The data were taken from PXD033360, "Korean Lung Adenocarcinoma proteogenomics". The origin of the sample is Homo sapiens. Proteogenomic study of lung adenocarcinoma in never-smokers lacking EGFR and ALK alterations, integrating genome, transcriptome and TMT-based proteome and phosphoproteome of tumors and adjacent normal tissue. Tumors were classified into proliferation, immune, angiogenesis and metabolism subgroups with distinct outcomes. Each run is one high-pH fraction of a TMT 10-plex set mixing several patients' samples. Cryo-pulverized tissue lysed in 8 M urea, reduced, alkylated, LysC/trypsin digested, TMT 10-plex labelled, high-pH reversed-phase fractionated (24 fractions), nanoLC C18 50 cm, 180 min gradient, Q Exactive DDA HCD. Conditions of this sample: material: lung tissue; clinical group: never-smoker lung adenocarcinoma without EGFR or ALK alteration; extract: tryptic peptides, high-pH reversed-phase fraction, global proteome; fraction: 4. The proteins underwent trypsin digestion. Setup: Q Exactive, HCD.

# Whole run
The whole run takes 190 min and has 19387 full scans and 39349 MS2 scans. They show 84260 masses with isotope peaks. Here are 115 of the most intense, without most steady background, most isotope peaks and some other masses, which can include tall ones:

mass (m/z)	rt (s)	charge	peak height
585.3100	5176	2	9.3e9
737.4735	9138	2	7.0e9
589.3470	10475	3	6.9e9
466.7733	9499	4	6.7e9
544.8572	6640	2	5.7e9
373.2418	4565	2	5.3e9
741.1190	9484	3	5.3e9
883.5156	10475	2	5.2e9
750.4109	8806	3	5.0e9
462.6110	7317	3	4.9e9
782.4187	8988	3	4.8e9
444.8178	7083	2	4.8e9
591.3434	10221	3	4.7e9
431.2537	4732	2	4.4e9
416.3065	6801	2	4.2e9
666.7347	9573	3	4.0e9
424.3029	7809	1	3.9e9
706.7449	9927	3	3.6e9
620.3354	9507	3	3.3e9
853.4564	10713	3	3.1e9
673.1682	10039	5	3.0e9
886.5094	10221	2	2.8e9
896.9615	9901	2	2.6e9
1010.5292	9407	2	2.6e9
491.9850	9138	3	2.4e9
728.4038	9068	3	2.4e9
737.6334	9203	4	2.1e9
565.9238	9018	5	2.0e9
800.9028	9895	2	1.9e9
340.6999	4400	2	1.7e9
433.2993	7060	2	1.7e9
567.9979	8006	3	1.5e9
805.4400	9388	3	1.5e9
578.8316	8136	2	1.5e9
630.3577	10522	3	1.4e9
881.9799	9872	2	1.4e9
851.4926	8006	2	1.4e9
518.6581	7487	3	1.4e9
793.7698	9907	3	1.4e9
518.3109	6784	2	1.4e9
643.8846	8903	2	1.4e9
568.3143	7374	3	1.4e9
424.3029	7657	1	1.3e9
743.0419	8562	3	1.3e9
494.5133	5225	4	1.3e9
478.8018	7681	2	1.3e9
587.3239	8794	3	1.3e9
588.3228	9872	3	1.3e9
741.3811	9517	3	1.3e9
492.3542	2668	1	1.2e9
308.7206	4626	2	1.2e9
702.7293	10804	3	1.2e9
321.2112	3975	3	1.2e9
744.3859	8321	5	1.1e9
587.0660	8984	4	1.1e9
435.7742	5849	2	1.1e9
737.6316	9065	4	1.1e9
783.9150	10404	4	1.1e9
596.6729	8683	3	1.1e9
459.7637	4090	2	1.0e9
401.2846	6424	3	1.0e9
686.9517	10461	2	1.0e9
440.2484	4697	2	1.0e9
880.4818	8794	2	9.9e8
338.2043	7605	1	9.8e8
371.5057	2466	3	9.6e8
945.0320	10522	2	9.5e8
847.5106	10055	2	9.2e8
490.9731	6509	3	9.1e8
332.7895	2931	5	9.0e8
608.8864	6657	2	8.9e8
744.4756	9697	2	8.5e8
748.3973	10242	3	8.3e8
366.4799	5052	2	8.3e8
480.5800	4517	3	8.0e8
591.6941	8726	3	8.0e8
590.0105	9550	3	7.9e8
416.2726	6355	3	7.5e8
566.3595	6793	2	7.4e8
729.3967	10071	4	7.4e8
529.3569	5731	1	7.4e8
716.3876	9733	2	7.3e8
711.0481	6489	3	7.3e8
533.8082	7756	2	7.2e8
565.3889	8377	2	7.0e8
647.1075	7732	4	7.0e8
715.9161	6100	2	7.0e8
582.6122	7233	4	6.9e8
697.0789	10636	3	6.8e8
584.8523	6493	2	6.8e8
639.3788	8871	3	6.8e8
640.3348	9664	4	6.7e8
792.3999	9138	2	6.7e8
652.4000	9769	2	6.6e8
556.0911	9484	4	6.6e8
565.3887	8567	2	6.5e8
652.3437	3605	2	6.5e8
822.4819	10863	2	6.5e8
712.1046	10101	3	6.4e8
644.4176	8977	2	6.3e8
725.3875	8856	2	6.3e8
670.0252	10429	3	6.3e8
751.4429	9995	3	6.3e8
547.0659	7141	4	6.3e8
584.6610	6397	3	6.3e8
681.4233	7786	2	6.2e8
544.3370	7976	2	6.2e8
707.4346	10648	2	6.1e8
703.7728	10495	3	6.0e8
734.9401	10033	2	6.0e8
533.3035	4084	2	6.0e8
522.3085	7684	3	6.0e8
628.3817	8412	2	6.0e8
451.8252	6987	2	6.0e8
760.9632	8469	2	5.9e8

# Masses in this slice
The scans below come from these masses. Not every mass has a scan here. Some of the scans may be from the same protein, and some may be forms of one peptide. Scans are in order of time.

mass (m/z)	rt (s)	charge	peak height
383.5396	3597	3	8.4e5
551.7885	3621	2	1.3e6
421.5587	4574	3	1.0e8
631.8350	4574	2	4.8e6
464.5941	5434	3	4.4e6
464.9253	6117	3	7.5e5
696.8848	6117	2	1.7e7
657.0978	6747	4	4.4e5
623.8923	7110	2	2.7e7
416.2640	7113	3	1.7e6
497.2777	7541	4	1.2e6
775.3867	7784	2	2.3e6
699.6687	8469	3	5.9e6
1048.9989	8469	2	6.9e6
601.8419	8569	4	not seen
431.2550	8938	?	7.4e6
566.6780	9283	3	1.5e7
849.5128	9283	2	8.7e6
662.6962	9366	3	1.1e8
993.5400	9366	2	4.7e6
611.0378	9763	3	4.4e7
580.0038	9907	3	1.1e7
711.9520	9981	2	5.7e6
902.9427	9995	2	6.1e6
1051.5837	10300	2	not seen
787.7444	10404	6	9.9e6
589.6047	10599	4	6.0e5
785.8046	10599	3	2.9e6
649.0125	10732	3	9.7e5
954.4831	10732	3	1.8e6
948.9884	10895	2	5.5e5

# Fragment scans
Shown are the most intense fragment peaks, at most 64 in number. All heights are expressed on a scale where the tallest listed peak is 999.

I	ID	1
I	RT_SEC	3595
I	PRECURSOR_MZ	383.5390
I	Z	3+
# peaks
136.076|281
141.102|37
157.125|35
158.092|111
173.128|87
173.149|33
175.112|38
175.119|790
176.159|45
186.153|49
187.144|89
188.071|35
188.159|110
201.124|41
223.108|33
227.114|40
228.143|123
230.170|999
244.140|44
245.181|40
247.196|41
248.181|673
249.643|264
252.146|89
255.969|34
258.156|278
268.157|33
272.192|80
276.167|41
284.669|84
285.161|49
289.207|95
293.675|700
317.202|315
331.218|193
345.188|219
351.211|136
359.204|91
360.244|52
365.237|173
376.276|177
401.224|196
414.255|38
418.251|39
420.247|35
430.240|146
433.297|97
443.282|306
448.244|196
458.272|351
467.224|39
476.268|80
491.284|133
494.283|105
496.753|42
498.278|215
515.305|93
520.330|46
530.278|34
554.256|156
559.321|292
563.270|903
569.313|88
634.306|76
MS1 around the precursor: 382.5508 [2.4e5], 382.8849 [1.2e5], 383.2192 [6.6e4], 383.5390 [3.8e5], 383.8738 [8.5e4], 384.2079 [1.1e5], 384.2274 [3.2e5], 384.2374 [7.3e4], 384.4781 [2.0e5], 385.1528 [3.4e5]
Plausible peptides:
* [TMT6plex]-SMDAPSRR, probability 99%
Ions assigned: {"y1-NH3": 158.092, "y1": 175.119, "cleaved tag": 230.170, "int SR": 244.140, "y4-NH3^2+": 249.643, "y4^2+": 258.156, "y5-H2O^2+": 284.669, "y5-NH3^2+": 285.161, "a1": 289.207, "y5^2+": 293.675, "b1": 317.202, "y2": 331.218, "y3-NH3": 401.224, "y3": 418.251, "a2": 420.247, "b2": 448.244, "y4-NH3": 498.278, "y4": 515.305, "b3": 563.270, "y5-NH3": 569.313, "b4": 634.306}

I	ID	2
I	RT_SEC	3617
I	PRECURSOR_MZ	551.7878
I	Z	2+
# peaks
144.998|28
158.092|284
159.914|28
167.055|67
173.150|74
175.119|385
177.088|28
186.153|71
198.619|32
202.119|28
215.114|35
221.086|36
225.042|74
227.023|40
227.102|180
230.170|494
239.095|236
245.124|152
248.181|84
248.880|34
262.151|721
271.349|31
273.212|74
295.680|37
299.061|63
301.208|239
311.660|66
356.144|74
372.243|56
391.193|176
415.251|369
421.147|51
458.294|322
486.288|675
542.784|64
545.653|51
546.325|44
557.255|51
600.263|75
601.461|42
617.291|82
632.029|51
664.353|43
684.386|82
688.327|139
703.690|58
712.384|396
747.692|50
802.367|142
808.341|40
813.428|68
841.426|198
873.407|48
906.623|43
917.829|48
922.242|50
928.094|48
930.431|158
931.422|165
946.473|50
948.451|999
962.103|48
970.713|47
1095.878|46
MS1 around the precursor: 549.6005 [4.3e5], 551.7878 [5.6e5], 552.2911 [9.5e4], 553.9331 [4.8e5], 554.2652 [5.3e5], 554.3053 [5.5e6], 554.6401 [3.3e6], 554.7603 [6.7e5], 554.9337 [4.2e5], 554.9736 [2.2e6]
Plausible peptides:
* [TMT6plex]-ANAPEESR, probability 99%
Ions assigned: {"y1-NH3": 158.092, "y1": 175.119, "int PE": 227.102, "cleaved tag": 230.170, "y2-NH3": 245.124, "y2": 262.151, "a1": 273.212, "b1": 301.208, "int PEE": 356.144, "y3": 391.193, "b2": 415.251, "a3": 458.294, "b3": 486.288, "precursor-H2O^2+": 542.784, "y5-NH3": 600.263, "y5": 617.291, "a5": 684.386, "y6": 688.327, "b5": 712.384, "y7": 802.367, "a6": 813.428, "b6": 841.426}

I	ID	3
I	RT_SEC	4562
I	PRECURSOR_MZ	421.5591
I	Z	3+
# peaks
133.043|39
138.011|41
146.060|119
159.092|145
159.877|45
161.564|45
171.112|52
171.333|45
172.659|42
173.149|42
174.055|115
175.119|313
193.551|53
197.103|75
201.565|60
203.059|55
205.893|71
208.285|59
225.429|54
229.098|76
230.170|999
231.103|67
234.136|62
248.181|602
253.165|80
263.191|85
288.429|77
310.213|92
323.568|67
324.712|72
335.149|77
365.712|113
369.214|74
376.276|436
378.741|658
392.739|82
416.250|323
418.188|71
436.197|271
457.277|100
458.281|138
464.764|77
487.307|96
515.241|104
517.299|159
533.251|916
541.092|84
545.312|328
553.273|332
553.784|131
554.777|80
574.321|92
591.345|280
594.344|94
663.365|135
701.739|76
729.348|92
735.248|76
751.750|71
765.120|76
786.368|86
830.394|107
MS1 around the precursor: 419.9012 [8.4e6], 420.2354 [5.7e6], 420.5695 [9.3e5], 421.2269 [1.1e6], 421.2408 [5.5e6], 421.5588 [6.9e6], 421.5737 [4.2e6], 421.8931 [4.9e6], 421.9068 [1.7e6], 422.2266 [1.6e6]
Plausible peptides:
* [TMT6plex]-WTGRPTC[Carbamidomethyl]R, probability 99%
Ions assigned: {"Imm-C(cam)": 133.043, "Imm-W": 159.092, "y1": 175.119, "cleaved tag": 230.170, "y2": 335.149, "b4^2+": 365.712, "b1": 416.250, "y3-H2O": 418.188, "y3": 436.197, "b6^2+": 464.764, "y4-H2O": 515.241, "b2": 517.299, "y4": 533.251, "b3": 574.321, "y6-NH3": 729.348, "y7-NH3": 830.394}

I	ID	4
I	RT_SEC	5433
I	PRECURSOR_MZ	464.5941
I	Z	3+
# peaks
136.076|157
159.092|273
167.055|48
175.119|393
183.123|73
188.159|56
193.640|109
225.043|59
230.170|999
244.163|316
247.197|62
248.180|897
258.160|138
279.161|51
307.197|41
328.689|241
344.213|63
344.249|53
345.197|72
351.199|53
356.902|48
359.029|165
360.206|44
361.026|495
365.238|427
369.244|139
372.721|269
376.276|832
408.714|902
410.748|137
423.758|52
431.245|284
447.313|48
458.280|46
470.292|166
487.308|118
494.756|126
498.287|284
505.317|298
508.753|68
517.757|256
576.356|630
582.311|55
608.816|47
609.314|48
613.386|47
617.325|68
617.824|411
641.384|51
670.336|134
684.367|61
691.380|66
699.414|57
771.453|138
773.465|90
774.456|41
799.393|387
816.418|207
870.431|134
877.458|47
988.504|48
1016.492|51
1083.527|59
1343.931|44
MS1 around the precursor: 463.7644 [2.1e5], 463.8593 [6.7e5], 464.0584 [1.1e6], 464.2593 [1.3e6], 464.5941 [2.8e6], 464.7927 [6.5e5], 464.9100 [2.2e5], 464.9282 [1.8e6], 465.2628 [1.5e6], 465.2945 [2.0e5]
Plausible peptides:
* [TMT6plex]-REWDAEK[TMT6plex], probability 99%
Ions assigned: {"Imm-W": 159.092, "b1^2+": 193.640, "cleaved tag": 230.170, "b2^2+": 258.160, "b3^2+": 351.199, "y1": 376.276, "b4^2+": 408.714, "y2-H2O": 487.308, "y6-H2O^2+": 494.756, "b2-NH3": 498.287, "y2": 505.317, "b6^2+": 508.753, "y3": 576.356, "b3-NH3": 684.367, "y4": 691.380, "b4-NH3": 799.393, "b4": 816.418, "b5-NH3": 870.431, "y5": 877.458, "y6-H2O": 988.504, "b6": 1016.492}

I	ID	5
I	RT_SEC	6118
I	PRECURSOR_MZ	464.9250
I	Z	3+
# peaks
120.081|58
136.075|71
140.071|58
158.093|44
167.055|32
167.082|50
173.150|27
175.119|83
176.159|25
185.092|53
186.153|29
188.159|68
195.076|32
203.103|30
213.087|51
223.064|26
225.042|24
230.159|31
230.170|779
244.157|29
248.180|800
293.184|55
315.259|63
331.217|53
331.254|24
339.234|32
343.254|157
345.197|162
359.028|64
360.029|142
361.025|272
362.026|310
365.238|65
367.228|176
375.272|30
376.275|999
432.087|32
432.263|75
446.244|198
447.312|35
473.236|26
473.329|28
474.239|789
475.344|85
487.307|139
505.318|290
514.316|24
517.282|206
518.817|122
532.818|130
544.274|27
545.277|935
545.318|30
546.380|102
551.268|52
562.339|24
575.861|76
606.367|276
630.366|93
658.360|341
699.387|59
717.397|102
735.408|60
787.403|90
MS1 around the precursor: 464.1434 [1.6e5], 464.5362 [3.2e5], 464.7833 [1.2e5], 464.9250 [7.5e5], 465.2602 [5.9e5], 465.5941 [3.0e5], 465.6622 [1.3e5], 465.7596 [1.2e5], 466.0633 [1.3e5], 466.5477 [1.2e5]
Plausible peptides:
* [TMT6plex]-DEALETEK[TMT6plex], probability 99%
Ions assigned: {"cleaved tag": 230.170, "y2-H2O^2+": 244.157, "b1": 345.197, "y1": 376.275, "a2": 446.244, "b2": 474.239, "y2-H2O": 487.307, "y2": 505.318, "a3": 517.282, "b3": 545.277, "y3": 606.367, "a4": 630.366, "b4": 658.360, "y4-H2O": 717.397, "y4": 735.408, "b5": 787.403}

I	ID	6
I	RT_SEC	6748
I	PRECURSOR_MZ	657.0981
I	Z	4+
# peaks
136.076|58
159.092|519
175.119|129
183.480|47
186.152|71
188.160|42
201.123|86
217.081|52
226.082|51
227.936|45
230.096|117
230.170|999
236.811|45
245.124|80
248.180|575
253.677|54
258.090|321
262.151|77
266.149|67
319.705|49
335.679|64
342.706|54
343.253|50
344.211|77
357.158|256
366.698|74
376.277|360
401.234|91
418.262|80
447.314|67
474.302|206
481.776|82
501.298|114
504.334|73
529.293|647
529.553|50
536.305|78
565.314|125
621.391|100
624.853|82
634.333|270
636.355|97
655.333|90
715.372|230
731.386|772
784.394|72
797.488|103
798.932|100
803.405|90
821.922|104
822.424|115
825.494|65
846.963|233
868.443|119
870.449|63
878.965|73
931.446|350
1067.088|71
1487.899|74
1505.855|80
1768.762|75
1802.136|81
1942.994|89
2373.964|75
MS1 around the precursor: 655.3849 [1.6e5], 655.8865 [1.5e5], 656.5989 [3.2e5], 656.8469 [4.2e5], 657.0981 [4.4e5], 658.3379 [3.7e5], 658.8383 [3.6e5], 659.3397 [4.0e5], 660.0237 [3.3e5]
Plausible peptides:
* [TMT6plex]-NGQWSEPPK[TMT6plex]C[Carbamidomethyl]LHPC[Carbamidomethyl]VISR as its M+2 isotope, probability 99%
Ions assigned: {"Imm-W": 159.092, "y1": 175.119, "int IS": 201.123, "int SE": 217.081, "int PC[Carbamidomethyl]-CO": 230.096, "cleaved tag": 230.170, "y2-NH3": 245.124, "int PC[Carbamidomethyl]": 258.090, "y2": 262.151, "b1": 344.211, "int PC[Carbamidomethyl]V": 357.158, "b2": 401.234, "y4": 474.302, "a3": 501.298, "b3": 529.293, "y5": 634.333, "b4": 715.372, "y6": 731.386, "b5-H2O": 784.394, "b10^2+": 821.922, "b10^2+ M+1": 822.424, "y12^2+": 846.963, "y7": 868.443, "b6": 931.446}

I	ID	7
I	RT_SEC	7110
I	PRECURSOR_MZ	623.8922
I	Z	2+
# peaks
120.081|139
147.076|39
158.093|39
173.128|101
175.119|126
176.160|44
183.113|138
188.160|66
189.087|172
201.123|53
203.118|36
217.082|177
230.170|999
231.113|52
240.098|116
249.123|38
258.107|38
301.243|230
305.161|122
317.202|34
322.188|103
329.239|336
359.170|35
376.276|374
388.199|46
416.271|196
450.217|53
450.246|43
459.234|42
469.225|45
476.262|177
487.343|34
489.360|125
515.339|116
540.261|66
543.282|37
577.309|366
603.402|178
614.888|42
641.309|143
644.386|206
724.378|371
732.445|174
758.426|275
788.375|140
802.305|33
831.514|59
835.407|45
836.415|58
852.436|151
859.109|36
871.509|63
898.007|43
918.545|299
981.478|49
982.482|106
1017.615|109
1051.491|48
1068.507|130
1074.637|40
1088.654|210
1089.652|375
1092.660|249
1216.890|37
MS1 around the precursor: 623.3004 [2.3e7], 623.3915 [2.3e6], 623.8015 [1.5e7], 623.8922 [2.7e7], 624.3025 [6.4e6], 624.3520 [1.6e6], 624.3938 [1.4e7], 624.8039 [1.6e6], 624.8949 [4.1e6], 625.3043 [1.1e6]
Plausible peptides:
* [TMT6plex]-VSVENIK[TMT6plex], probability 99%
Ions assigned: {"cleaved tag": 230.170, "a1": 301.243, "b1": 329.239, "y1": 376.276, "b2": 416.271, "a3": 487.343, "y2": 489.360, "b3": 515.339, "y3": 603.402, "precursor-H2O^2+": 614.888, "b4": 644.386, "y4": 732.445, "b5": 758.426, "y5": 831.514, "b6": 871.509, "y6": 918.545}

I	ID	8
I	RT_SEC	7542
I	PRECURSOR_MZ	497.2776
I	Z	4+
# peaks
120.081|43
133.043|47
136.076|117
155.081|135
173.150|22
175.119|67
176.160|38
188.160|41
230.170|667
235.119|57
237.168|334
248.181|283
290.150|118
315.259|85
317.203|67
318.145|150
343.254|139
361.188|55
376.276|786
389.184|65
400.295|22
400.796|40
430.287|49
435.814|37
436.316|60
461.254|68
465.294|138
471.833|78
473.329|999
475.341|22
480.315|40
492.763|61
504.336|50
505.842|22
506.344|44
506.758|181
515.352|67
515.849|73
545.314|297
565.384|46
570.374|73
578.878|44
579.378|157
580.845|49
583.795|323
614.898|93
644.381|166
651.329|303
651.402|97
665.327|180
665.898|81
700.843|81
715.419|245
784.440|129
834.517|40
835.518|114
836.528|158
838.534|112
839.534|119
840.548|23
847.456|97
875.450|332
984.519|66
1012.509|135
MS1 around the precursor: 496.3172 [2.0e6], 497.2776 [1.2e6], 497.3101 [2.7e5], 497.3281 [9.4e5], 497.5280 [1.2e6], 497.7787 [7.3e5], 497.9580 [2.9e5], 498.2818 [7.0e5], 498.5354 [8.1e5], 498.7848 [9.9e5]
Plausible peptides:
* [TMT6plex]-SIDVAC[Carbamidomethyl]HPGYALPK[TMT6plex], probability 99%
Ions assigned: {"Imm-C(cam)": 133.043, "Imm-Y": 136.076, "int PG": 155.081, "cleaved tag": 230.170, "int HP": 235.119, "y2^2+": 237.168, "b1": 317.203, "int PGY": 318.145, "y1": 376.276, "int PGYA": 389.184, "b2": 430.287, "y2": 473.329, "b7^2+": 506.758, "b3": 545.314, "b9^2+": 583.795, "b4": 644.381, "b10^2+": 665.327, "b11^2+": 700.843, "b5": 715.419, "a6": 847.456, "b6": 875.450, "a7": 984.519, "b7": 1012.509}

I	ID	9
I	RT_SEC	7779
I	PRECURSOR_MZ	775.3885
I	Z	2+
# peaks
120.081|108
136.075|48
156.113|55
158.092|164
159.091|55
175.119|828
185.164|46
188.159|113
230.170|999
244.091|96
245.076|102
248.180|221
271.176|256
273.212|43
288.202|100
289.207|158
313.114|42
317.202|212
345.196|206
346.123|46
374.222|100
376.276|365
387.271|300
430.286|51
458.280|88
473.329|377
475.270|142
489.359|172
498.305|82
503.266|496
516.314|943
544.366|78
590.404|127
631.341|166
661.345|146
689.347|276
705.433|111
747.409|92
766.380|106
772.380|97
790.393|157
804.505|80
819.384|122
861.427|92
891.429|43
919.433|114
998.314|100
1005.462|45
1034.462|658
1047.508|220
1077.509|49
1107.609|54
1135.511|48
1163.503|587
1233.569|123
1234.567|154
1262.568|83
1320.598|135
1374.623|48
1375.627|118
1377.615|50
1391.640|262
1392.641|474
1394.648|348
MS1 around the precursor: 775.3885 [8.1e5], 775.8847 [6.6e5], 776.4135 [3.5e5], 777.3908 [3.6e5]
Plausible peptides:
* [TMT6plex]-SGEWTEDEVLR, probability 99%
Ions assigned: {"y1-NH3": 158.092, "Imm-W": 159.091, "y1": 175.119, "cleaved tag": 230.170, "int ED": 245.076, "y2-NH3": 271.176, "y2": 288.202, "a1": 289.207, "b1": 317.202, "int TED": 346.123, "b2": 374.222, "y3": 387.271, "a3": 475.270, "y4-H2O": 498.305, "b3": 503.266, "y4": 516.314, "y5": 631.341, "a4": 661.345, "b4": 689.347, "precursor-H2O^2+": 766.380, "b5-H2O": 772.380, "b5": 790.393, "y7": 861.427, "b6": 919.433, "b7": 1034.462, "y8": 1047.508, "a8": 1135.511, "b8": 1163.503, "y10": 1233.569, "y10 M+1": 1234.567, "b9": 1262.568}

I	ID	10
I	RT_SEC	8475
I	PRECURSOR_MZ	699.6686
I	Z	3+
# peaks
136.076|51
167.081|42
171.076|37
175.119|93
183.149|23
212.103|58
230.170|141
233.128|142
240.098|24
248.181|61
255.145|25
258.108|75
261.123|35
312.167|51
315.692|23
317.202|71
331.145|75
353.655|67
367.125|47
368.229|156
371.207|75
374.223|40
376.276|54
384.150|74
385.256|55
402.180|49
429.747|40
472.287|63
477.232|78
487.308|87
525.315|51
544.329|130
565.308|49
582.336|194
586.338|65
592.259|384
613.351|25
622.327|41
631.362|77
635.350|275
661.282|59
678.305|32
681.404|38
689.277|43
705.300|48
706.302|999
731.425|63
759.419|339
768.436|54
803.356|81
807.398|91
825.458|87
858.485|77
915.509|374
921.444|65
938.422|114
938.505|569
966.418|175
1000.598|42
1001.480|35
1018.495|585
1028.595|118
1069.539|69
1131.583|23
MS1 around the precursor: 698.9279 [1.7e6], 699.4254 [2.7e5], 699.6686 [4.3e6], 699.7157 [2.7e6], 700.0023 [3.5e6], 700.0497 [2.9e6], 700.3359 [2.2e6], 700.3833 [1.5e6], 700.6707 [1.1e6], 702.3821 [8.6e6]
Plausible peptides:
* [TMT6plex]-SC[Carbamidomethyl]DNPYIPNGDYSPLR, probability 99%
Ions assigned: {"Imm-Y": 136.076, "y1": 175.119, "int NP": 212.103, "cleaved tag": 230.170, "int PY-CO": 233.128, "int PY": 261.123, "b1": 317.202, "y3-NH3": 368.229, "int PNGD": 384.150, "y3": 385.256, "y4": 472.287, "b2": 477.232, "b3": 592.259, "y5": 635.350, "a4": 678.305, "b4-NH3": 689.277, "b4": 706.302, "b5": 803.356, "y7": 807.398, "y8": 921.444, "a6": 938.422, "b6": 966.418, "y9": 1018.495, "y10": 1131.583}

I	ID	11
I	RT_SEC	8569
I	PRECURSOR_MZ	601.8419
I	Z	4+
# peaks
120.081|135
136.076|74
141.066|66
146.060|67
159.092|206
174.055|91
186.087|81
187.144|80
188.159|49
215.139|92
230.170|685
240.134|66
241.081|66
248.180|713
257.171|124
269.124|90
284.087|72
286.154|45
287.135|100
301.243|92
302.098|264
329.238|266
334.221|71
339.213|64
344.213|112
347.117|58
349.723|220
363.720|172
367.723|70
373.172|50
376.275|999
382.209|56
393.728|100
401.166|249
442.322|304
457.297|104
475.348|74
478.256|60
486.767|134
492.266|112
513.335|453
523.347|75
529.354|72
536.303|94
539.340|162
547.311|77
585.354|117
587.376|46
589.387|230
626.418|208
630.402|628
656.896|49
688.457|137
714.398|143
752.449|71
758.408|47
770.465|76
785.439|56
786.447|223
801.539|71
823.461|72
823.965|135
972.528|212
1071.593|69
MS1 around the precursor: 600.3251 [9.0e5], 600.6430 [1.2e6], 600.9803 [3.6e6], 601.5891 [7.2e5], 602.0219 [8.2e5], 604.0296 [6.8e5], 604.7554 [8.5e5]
Plausible peptides:
* [TMT6plex]-VLSM[Oxidation]TGVGQTLVWC[Carbamidomethyl]LHK[TMT6plex] as its M+1 isotope, probability 90%
Ions assigned: {"Imm-W": 159.092, "cleaved tag": 230.170, "y2^2+": 257.171, "int GQT-H2O": 269.124, "int GQT": 287.135, "a1": 301.243, "b1": 329.238, "y1": 376.275, "y4^2+": 393.728, "b2": 442.322, "y5-NH3^2+": 478.256, "y5^2+": 486.767, "y2": 513.335, "b3": 529.354, "y6^2+": 536.303, "y3": 626.418, "b6-CH4SO": 770.465, "y11^2+": 785.439, "y4": 786.447, "y5": 972.528, "y6": 1071.593}

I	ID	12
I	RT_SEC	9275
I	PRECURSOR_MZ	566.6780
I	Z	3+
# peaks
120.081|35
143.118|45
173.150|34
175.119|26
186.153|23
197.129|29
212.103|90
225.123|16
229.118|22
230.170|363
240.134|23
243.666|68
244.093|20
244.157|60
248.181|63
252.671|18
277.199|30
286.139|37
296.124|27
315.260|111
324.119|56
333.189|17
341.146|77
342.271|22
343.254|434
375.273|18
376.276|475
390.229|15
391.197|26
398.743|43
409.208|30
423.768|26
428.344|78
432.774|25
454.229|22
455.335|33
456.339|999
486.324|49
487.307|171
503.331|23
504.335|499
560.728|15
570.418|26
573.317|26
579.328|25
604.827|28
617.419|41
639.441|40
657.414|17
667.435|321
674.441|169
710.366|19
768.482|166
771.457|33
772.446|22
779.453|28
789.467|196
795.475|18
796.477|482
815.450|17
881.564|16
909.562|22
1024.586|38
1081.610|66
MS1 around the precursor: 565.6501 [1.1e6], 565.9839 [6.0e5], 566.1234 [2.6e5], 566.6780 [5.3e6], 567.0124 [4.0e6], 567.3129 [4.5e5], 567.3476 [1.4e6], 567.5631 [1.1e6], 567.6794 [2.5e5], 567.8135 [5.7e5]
Plausible peptides:
* [TMT6plex]-LLPNEIDGLQK[TMT6plex], probability 99%
Ions assigned: {"int PN": 212.103, "int ID": 229.118, "cleaved tag": 230.170, "int NE": 244.093, "y2-NH3^2+": 244.157, "y2^2+": 252.671, "int IDG": 286.139, "a1": 315.260, "int PNE": 341.146, "b1": 343.254, "y1": 376.276, "a2": 428.344, "int LPNE": 454.229, "b2": 456.339, "y2-H2O": 486.324, "y2-NH3": 487.307, "y2": 504.335, "y8^2+": 573.317, "y3": 617.419, "a4": 639.441, "y4-NH3": 657.414, "b4": 667.435, "y4": 674.441, "a5": 768.482, "y5-H2O": 771.457, "y5-NH3": 772.446, "b5-NH3": 779.453, "y5": 789.467, "b5": 796.477, "a6": 881.564, "b6": 909.562, "b7": 1024.586, "b8": 1081.610}

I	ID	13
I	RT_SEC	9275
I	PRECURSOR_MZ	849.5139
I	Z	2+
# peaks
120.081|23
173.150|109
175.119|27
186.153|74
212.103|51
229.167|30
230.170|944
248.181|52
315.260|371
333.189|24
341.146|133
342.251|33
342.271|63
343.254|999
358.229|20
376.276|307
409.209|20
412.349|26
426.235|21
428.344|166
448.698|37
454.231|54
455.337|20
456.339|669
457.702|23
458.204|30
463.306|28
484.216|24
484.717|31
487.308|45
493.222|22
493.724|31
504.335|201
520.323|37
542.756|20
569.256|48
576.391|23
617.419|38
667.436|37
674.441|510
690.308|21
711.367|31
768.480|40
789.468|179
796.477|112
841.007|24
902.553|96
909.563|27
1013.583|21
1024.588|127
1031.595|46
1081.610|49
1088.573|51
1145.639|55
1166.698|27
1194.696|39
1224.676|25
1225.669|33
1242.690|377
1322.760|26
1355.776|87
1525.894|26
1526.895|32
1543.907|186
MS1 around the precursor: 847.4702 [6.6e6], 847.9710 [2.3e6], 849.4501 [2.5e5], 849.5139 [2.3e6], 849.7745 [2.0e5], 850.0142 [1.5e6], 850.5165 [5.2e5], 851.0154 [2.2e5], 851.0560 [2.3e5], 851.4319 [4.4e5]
Same neutral mass as scan 12, at another charge and at about the same time. The peaks in common include scan 12's b6, b7, b8, y1, y2, y3, y4 and y5.
Plausible peptides:
* [TMT6plex]-LLPNEIDGLQK[TMT6plex], probability 99%
Ions assigned: {"int PN": 212.103, "cleaved tag": 230.170, "a1": 315.260, "int PNE": 341.146, "b1": 343.254, "y1": 376.276, "a2": 428.344, "int LPNE": 454.231, "b2": 456.339, "y2-NH3": 487.308, "y2": 504.335, "int PNEID": 569.256, "y3": 617.419, "b4": 667.436, "y4": 674.441, "a5": 768.480, "y5": 789.468, "b5": 796.477, "precursor-NH3^2+": 841.007, "y6": 902.553, "b6": 909.563, "y7-H2O": 1013.583, "b7": 1024.588, "y7": 1031.595, "b8": 1081.610, "y8": 1145.639, "a9": 1166.698, "b9": 1194.696, "y9-H2O": 1224.676, "y9-NH3": 1225.669, "y9": 1242.690, "b10": 1322.760, "y10": 1355.776}

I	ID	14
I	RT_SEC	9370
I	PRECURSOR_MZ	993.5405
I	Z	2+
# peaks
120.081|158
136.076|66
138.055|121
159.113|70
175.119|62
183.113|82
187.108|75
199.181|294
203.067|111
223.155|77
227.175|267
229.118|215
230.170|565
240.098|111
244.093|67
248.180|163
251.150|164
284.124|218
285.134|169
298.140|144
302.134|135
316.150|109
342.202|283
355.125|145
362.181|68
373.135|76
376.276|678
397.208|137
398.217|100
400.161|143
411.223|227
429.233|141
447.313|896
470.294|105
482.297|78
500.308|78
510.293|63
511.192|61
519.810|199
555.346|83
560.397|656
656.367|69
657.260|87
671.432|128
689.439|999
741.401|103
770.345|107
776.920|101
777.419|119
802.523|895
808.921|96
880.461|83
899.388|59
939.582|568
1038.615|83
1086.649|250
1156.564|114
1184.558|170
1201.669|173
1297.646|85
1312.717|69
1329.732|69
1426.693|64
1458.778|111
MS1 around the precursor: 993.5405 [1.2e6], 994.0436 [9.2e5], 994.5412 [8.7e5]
Plausible peptides:
* LLDSVEQDFHLEIAK[TMT6plex], probability 99%
Ions assigned: {"Imm-F": 120.081, "int SV-CO": 159.113, "int SV": 187.108, "a2": 199.181, "int DS": 203.067, "int HL-CO": 223.155, "b2": 227.175, "int LD": 229.118, "cleaved tag": 230.170, "int QD": 244.093, "int HL": 251.150, "int DSV-H2O": 284.124, "int FH": 285.134, "int LDS-H2O": 298.140, "int DSV": 302.134, "int LDS": 316.150, "b3": 342.202, "int EQD-H2O": 355.125, "int EQD": 373.135, "y1": 376.276, "int FHL": 398.217, "int DFH": 400.161, "b4-H2O": 411.223, "b4": 429.233, "y2": 447.313, "b5-H2O": 510.293, "y3": 560.397, "y9-H2O^2+": 656.367, "y4-H2O": 671.432, "y4": 689.439, "y5": 802.523, "y13^2+": 880.461, "y6": 939.582, "y7": 1086.649, "a10": 1156.564, "b10": 1184.558, "y8": 1201.669, "b11": 1297.646, "y9-NH3": 1312.717, "y9": 1329.732, "b12": 1426.693, "y10": 1458.778}

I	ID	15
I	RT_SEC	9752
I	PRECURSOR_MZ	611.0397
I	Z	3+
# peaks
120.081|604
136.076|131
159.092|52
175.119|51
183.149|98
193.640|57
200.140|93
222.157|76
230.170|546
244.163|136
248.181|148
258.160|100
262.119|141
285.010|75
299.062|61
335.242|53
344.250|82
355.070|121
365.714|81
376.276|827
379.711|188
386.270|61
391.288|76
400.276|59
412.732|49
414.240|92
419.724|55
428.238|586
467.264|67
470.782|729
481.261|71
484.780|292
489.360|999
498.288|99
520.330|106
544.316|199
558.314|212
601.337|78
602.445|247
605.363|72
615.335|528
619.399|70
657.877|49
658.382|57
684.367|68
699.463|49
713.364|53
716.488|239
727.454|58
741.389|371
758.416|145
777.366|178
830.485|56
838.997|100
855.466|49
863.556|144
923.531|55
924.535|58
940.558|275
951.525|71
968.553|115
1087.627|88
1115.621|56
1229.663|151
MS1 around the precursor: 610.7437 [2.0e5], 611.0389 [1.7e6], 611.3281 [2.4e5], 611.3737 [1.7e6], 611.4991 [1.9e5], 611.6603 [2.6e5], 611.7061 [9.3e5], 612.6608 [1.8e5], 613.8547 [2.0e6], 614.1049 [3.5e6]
Plausible peptides:
* [TMT6plex]-REWGPIFNILK[TMT6plex], probability 99%
Ions assigned: {"Imm-F": 120.081, "Imm-W": 159.092, "b1^2+": 193.640, "cleaved tag": 230.170, "b2^2+": 258.160, "int FN": 262.119, "y1": 376.276, "b4^2+": 379.711, "b1": 386.270, "b5-NH3^2+": 419.724, "b5^2+": 428.238, "b6^2+": 484.780, "y2": 489.360, "b2-NH3": 498.288, "b7^2+": 558.314, "y3": 602.445, "precursor-NH3^3+": 605.363, "b8^2+": 615.335, "b3-NH3": 684.367, "y4-NH3": 699.463, "y4": 716.488, "b4-NH3": 741.389, "b4": 758.416, "b5": 855.466, "y5": 863.556, "a6": 940.558, "b6-NH3": 951.525, "b6": 968.553, "a7": 1087.627, "b7": 1115.621, "b8": 1229.663}

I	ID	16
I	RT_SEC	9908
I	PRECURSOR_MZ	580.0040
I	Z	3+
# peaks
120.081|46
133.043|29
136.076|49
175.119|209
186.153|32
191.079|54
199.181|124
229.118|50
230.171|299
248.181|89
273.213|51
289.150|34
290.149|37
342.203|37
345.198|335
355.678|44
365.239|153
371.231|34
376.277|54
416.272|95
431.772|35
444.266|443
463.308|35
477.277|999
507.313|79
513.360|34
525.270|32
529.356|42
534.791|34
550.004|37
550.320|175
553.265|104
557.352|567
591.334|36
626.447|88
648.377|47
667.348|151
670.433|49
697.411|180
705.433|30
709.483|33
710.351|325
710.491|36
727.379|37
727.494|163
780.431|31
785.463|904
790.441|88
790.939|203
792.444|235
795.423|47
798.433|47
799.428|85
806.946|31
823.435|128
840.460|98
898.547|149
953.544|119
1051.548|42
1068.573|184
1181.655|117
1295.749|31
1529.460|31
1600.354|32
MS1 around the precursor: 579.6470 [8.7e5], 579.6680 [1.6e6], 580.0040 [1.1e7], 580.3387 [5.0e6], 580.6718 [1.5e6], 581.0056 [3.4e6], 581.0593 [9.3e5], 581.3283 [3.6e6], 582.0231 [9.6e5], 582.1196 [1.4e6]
Plausible peptides: unknown

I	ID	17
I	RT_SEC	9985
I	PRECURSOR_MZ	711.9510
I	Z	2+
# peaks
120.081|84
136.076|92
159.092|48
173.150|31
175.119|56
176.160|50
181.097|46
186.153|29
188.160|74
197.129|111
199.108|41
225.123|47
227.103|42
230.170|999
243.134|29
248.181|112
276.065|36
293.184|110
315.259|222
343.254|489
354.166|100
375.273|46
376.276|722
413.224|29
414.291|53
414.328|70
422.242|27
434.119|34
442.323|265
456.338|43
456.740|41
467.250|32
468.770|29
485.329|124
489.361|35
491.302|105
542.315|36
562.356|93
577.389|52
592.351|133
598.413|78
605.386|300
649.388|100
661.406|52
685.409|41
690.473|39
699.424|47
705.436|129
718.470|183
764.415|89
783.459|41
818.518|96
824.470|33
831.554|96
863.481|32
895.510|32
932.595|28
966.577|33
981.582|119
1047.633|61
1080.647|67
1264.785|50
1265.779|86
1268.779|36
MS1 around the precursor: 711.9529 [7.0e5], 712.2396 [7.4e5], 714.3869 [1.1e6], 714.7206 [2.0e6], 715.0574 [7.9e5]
Plausible peptides:
* [TMT6plex]-LVYLLTDK[TMT6plex], probability 99%
Ions assigned: {"Imm-Y": 136.076, "cleaved tag": 230.170, "a1": 315.259, "b1": 343.254, "y1": 376.276, "a2": 414.328, "b2": 442.323, "y2": 491.302, "a3": 577.389, "y3": 592.351, "b3": 605.386, "a4": 690.473, "y4": 705.436, "b4": 718.470, "y5": 818.518, "b5": 831.554, "b6": 932.595, "y6": 981.582, "b7": 1047.633, "y7": 1080.647}

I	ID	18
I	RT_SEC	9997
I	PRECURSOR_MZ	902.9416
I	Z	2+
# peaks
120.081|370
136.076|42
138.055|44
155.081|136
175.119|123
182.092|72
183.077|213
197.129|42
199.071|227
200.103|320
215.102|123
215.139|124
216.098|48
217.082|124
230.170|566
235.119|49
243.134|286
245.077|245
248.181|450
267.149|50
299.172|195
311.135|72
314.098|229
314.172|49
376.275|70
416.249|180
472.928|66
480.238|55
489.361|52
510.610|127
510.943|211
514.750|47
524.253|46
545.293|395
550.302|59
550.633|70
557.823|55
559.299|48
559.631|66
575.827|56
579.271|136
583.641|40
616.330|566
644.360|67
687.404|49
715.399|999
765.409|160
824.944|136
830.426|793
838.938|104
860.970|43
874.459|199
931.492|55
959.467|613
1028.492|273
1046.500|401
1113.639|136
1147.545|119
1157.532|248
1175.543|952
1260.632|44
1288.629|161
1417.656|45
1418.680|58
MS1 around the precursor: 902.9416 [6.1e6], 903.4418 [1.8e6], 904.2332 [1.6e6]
Plausible peptides:
* [TMT6plex]-WEAVDESELEAQAV, probability 99%
Ions assigned: {"int ES-H2O": 199.071, "int AQ": 200.103, "int VD": 215.102, "int EL-CO": 215.139, "int ES": 217.082, "cleaved tag": 230.170, "int EL": 243.134, "int DE": 245.077, "y3-H2O": 299.172, "int LEA": 314.172, "b1": 416.249, "b2": 545.293, "b3": 616.330, "a4": 687.404, "b4": 715.399, "b5": 830.426, "b6": 959.467, "b7-H2O": 1028.492, "b7": 1046.500, "a8": 1147.545, "b8-H2O": 1157.532, "b8": 1175.543, "a9": 1260.632, "b9": 1288.629}

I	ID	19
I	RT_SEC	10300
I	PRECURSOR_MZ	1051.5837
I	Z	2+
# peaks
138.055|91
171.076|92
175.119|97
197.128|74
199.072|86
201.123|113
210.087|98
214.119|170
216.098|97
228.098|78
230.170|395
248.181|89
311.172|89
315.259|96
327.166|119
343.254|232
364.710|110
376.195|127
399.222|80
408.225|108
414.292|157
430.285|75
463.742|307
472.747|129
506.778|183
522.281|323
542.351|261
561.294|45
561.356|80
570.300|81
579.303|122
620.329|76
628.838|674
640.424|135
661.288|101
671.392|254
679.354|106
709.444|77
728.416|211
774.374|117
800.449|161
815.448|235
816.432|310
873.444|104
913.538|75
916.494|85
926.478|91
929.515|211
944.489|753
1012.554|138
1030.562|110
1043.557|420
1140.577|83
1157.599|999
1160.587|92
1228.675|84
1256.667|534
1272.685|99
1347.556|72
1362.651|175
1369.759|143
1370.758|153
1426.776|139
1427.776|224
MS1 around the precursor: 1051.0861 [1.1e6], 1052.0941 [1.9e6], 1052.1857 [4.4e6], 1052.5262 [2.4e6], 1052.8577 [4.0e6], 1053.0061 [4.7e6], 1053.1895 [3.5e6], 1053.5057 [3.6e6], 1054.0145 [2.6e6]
Plausible peptides:
* [TMT6plex]-LAQEGSEVNVIGIGTSVVT, probability 99%
Ions assigned: {"y2-H2O": 201.123, "int VN": 214.119, "cleaved tag": 230.170, "a1": 315.259, "b1": 343.254, "b2": 414.292, "b3": 542.351, "b4": 671.392, "b5": 728.416, "b6": 815.448, "a7": 916.494, "b7-H2O": 926.478, "b7": 944.489, "b8": 1043.557, "b9-NH3": 1140.577, "b9": 1157.599, "a10": 1228.675, "b10": 1256.667, "b11": 1369.759, "b11 M+1": 1370.758, "b12": 1426.776, "b12 M+1": 1427.776}

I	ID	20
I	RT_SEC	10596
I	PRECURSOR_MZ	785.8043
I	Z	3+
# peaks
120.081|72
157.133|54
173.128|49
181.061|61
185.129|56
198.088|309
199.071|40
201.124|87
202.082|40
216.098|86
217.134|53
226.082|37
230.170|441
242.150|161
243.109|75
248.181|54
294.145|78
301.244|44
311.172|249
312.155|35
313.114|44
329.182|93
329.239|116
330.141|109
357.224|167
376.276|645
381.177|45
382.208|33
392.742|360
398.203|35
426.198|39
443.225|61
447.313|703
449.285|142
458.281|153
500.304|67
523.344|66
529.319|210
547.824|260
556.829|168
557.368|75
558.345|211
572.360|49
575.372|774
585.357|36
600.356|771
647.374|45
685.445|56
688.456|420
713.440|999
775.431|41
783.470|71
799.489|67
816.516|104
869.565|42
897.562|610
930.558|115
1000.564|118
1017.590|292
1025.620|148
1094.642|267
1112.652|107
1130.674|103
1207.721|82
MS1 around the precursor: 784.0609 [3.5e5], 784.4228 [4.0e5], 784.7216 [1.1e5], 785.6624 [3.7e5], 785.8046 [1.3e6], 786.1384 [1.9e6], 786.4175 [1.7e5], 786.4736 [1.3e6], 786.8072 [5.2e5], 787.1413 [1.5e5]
Plausible peptides:
* [TMT6plex]-VEAALALQSLISNQIQAK[TMT6plex], probability 99%
Ions assigned: {"int AL-CO": 157.133, "int SL-CO": 173.128, "int AL": 185.129, "int QS-H2O": 198.088, "int SL": 201.124, "int SN": 202.082, "int QS": 216.098, "cleaved tag": 230.170, "int LQ": 242.150, "int NQ": 243.109, "a1": 301.244, "int LQS-H2O": 311.172, "int LQS": 329.182, "b1": 329.239, "int SNQ": 330.141, "y1": 376.276, "int ISNQ": 443.225, "y2": 447.313, "b2": 458.281, "b3": 529.319, "y3-NH3": 558.345, "a4": 572.360, "y3": 575.372, "b4": 600.356, "a5": 685.445, "y4": 688.456, "b5": 713.440, "y5-NH3": 799.489, "y5": 816.516, "a7": 869.565, "b7": 897.562, "y6": 930.558, "y7-NH3": 1000.564, "y7": 1017.590, "b8": 1025.620, "b9-H2O": 1094.642, "b9": 1112.652, "y8": 1130.674, "b10-H2O": 1207.721}

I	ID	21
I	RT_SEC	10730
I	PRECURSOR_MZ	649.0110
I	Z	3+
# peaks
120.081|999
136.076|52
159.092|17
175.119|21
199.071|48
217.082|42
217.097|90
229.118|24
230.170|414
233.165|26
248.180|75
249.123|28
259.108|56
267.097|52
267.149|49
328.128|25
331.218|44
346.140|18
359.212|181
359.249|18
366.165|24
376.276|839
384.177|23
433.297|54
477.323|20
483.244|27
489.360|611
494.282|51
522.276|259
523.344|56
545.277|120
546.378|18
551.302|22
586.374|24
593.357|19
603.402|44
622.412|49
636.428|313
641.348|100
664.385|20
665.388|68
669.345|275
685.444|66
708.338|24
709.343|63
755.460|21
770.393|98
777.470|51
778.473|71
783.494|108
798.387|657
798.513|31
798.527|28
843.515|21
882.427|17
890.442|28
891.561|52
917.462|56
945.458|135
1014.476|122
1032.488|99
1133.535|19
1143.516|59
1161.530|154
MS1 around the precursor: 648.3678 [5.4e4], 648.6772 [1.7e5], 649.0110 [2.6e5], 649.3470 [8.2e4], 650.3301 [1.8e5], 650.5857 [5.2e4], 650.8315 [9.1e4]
Plausible peptides:
* [TMT6plex]-EYFEFSEFFLK[TMT6plex] as its M+1 isotope, probability 99%
Ions assigned: {"Imm-F": 120.081, "Imm-Y": 136.076, "int SE-H2O": 199.071, "int SE": 217.082, "cleaved tag": 230.170, "a1": 331.218, "b1": 359.212, "y1-NH3": 359.249, "y1": 376.276, "y2": 489.360, "a2": 494.282, "b2": 522.276, "y3": 636.428, "a3": 641.348, "b3": 669.345, "a4": 770.393, "y4": 783.494, "b4": 798.387, "a5": 917.462, "b5": 945.458, "b6-H2O": 1014.476, "b6": 1032.488, "a7": 1133.535, "b7-H2O": 1143.516, "b7": 1161.530}

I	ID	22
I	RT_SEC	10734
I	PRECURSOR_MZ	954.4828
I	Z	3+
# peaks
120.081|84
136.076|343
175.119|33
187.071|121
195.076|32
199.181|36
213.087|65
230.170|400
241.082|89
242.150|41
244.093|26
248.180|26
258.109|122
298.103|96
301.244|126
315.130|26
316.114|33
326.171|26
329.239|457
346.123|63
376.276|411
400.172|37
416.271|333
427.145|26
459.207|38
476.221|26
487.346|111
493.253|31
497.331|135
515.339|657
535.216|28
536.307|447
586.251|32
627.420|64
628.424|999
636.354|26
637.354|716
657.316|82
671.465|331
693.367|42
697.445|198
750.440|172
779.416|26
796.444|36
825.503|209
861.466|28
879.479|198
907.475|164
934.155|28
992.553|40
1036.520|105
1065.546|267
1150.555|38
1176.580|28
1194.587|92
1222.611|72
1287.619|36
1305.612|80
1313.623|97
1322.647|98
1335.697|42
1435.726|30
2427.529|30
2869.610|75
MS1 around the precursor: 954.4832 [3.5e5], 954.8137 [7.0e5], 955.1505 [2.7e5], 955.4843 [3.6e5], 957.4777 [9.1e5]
Plausible peptides:
* [TMT6plex]-VSVLC[Trioxidation]QENYLIQEGEEITC[Carbamidomethyl]K[TMT6plex], probability 90%
Ions assigned: {"Imm-Y": 136.076, "int EG": 187.071, "cleaved tag": 230.170, "int IQ": 242.150, "int EN": 244.093, "int QE": 258.109, "int EGE-H2O": 298.103, "a1": 301.244, "int QEG": 315.130, "int EGE": 316.114, "b1": 329.239, "y1": 376.276, "b2": 416.271, "a3": 487.346, "b3-H2O": 497.331, "b3": 515.339, "int QENY": 535.216, "y2": 536.307, "b4": 628.424, "y3": 637.354, "y4": 750.440, "b5": 779.416, "y5-H2O": 861.466, "y5": 879.479, "b6": 907.475, "b7": 1036.520, "y7": 1065.546, "b8": 1150.555, "y8-H2O": 1176.580, "y8": 1194.587, "y9-NH3": 1305.612, "b9": 1313.623, "y9": 1322.647, "y10": 1435.726}

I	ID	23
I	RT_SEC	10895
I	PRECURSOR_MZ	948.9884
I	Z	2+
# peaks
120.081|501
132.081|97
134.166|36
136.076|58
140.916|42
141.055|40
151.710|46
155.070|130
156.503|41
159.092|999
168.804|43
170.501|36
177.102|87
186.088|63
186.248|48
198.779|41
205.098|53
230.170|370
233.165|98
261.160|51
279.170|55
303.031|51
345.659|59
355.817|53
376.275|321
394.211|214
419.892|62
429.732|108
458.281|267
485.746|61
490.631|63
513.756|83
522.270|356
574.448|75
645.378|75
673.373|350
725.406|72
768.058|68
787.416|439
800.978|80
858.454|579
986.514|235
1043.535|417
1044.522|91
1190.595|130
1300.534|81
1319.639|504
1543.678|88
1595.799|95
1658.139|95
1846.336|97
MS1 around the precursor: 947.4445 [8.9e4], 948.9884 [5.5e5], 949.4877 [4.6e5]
Plausible peptides:
* [TMT6plex]-LDSQNAQGFEWLFL, probability 99%
Ions assigned: {"Imm-F": 120.081, "Imm-W": 159.092, "int GF-CO": 177.102, "int NA": 186.088, "int GF": 205.098, "cleaved tag": 230.170, "y2-H2O": 261.160, "y2": 279.170, "b2": 458.281, "a4": 645.378, "b4": 673.373, "b5": 787.416, "b6": 858.454, "b7": 986.514, "b8": 1043.535, "b9": 1190.595, "b10": 1319.639}

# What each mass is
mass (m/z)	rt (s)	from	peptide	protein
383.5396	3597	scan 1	[TMT6plex]-SMDAPSRR	U2SURP
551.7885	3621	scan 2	[TMT6plex]-ANAPEESR	SERPINB3 (or a close relative)
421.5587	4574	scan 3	[TMT6plex]-WTGRPTC[Carbamidomethyl]R	CFH
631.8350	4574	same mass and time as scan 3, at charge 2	[TMT6plex]-WTGRPTC[Carbamidomethyl]R	CFH
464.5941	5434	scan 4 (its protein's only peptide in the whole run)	[TMT6plex]-REWDAEK[TMT6plex]	CCDC9 (rests on one peptide)
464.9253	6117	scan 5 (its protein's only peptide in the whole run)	[TMT6plex]-DEALETEK[TMT6plex]	ACTR1B (rests on one peptide)
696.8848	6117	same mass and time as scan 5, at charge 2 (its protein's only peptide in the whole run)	[TMT6plex]-DEALETEK[TMT6plex]	ACTR1B (rests on one peptide)
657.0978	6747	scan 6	[TMT6plex]-NGQWSEPPK[TMT6plex]C[Carbamidomethyl]LHPC[Carbamidomethyl]VISR as its M+2 isotope	CFH (or a close relative)
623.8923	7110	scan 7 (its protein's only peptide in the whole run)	[TMT6plex]-VSVENIK[TMT6plex]	CIAPIN1 (or a close relative) (rests on one peptide)
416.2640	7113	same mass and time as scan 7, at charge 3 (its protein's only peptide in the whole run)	[TMT6plex]-VSVENIK[TMT6plex]	CIAPIN1 (or a close relative) (rests on one peptide)
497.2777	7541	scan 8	[TMT6plex]-SIDVAC[Carbamidomethyl]HPGYALPK[TMT6plex]	CFH
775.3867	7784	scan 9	[TMT6plex]-SGEWTEDEVLR	CAPS
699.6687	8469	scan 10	[TMT6plex]-SC[Carbamidomethyl]DNPYIPNGDYSPLR	CFH
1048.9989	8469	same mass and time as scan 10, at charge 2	[TMT6plex]-SC[Carbamidomethyl]DNPYIPNGDYSPLR	CFH
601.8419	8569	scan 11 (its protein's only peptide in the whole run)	[TMT6plex]-VLSM[Oxidation]TGVGQTLVWC[Carbamidomethyl]LHK[TMT6plex] as its M+1 isotope	GCHFR (rests on one peptide)
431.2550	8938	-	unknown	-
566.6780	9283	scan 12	[TMT6plex]-LLPNEIDGLQK[TMT6plex]	SERPINB3 (or a close relative)
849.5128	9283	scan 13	[TMT6plex]-LLPNEIDGLQK[TMT6plex]	SERPINB3 (or a close relative)
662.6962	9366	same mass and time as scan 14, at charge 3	LLDSVEQDFHLEIAK[TMT6plex]	TWF2
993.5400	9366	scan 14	LLDSVEQDFHLEIAK[TMT6plex]	TWF2
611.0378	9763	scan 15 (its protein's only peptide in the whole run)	[TMT6plex]-REWGPIFNILK[TMT6plex]	L1RE1 (rests on one peptide)
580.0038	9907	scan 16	unknown	-
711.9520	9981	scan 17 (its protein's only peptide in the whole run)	[TMT6plex]-LVYLLTDK[TMT6plex]	ATP9B (rests on one peptide)
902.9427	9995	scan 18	[TMT6plex]-WEAVDESELEAQAV	U2SURP
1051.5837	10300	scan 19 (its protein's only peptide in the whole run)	[TMT6plex]-LAQEGSEVNVIGIGTSVVT	NAPRT (rests on one peptide)
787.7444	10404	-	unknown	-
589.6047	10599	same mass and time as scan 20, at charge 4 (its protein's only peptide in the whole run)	[TMT6plex]-VEAALALQSLISNQIQAK[TMT6plex]	IPO8 (rests on one peptide)
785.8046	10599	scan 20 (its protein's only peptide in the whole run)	[TMT6plex]-VEAALALQSLISNQIQAK[TMT6plex]	IPO8 (rests on one peptide)
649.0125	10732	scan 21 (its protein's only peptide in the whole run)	[TMT6plex]-EYFEFSEFFLK[TMT6plex] as its M+1 isotope	IPO8 (rests on one peptide)
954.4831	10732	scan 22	[TMT6plex]-VSVLC[Trioxidation]QENYLIQEGEEITC[Carbamidomethyl]K[TMT6plex]	CFH
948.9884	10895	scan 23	[TMT6plex]-LDSQNAQGFEWLFL	TWF2

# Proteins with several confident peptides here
- Scans 1 and 18: 2 peptides of U2 snRNP-associated SURP motif-containing protein (U2SURP, O15042). These scans cover residues 244-251 and 761-774 of its 1029 residues.
- Scans 2, 12 and 13: 2 peptides of Serpin B3 (SERPINB3, P29508). These scans cover residues 137-144 and 246-256 of its 390 residues. Each could also come from a close relative.
- Scans 3, 6, 8, 10 and 22: 5 peptides of Complement factor H (CFH, P08603). These scans cover residues 266-281, 411-424, 835-854, 1037-1044 and 1154-1171 of its 1231 residues. 1 of the peptides could also come from a close relative.
- Scans 14 and 23: 2 peptides of Twinfilin-2 (TWF2, Q6IBS0). These scans cover residues 73-86 and 279-293 of its 349 residues.
- Scans 20 and 21: 2 peptides of Importin-8 (IPO8, O15397). These scans cover residues 285-295 and 516-533 of its 1037 residues.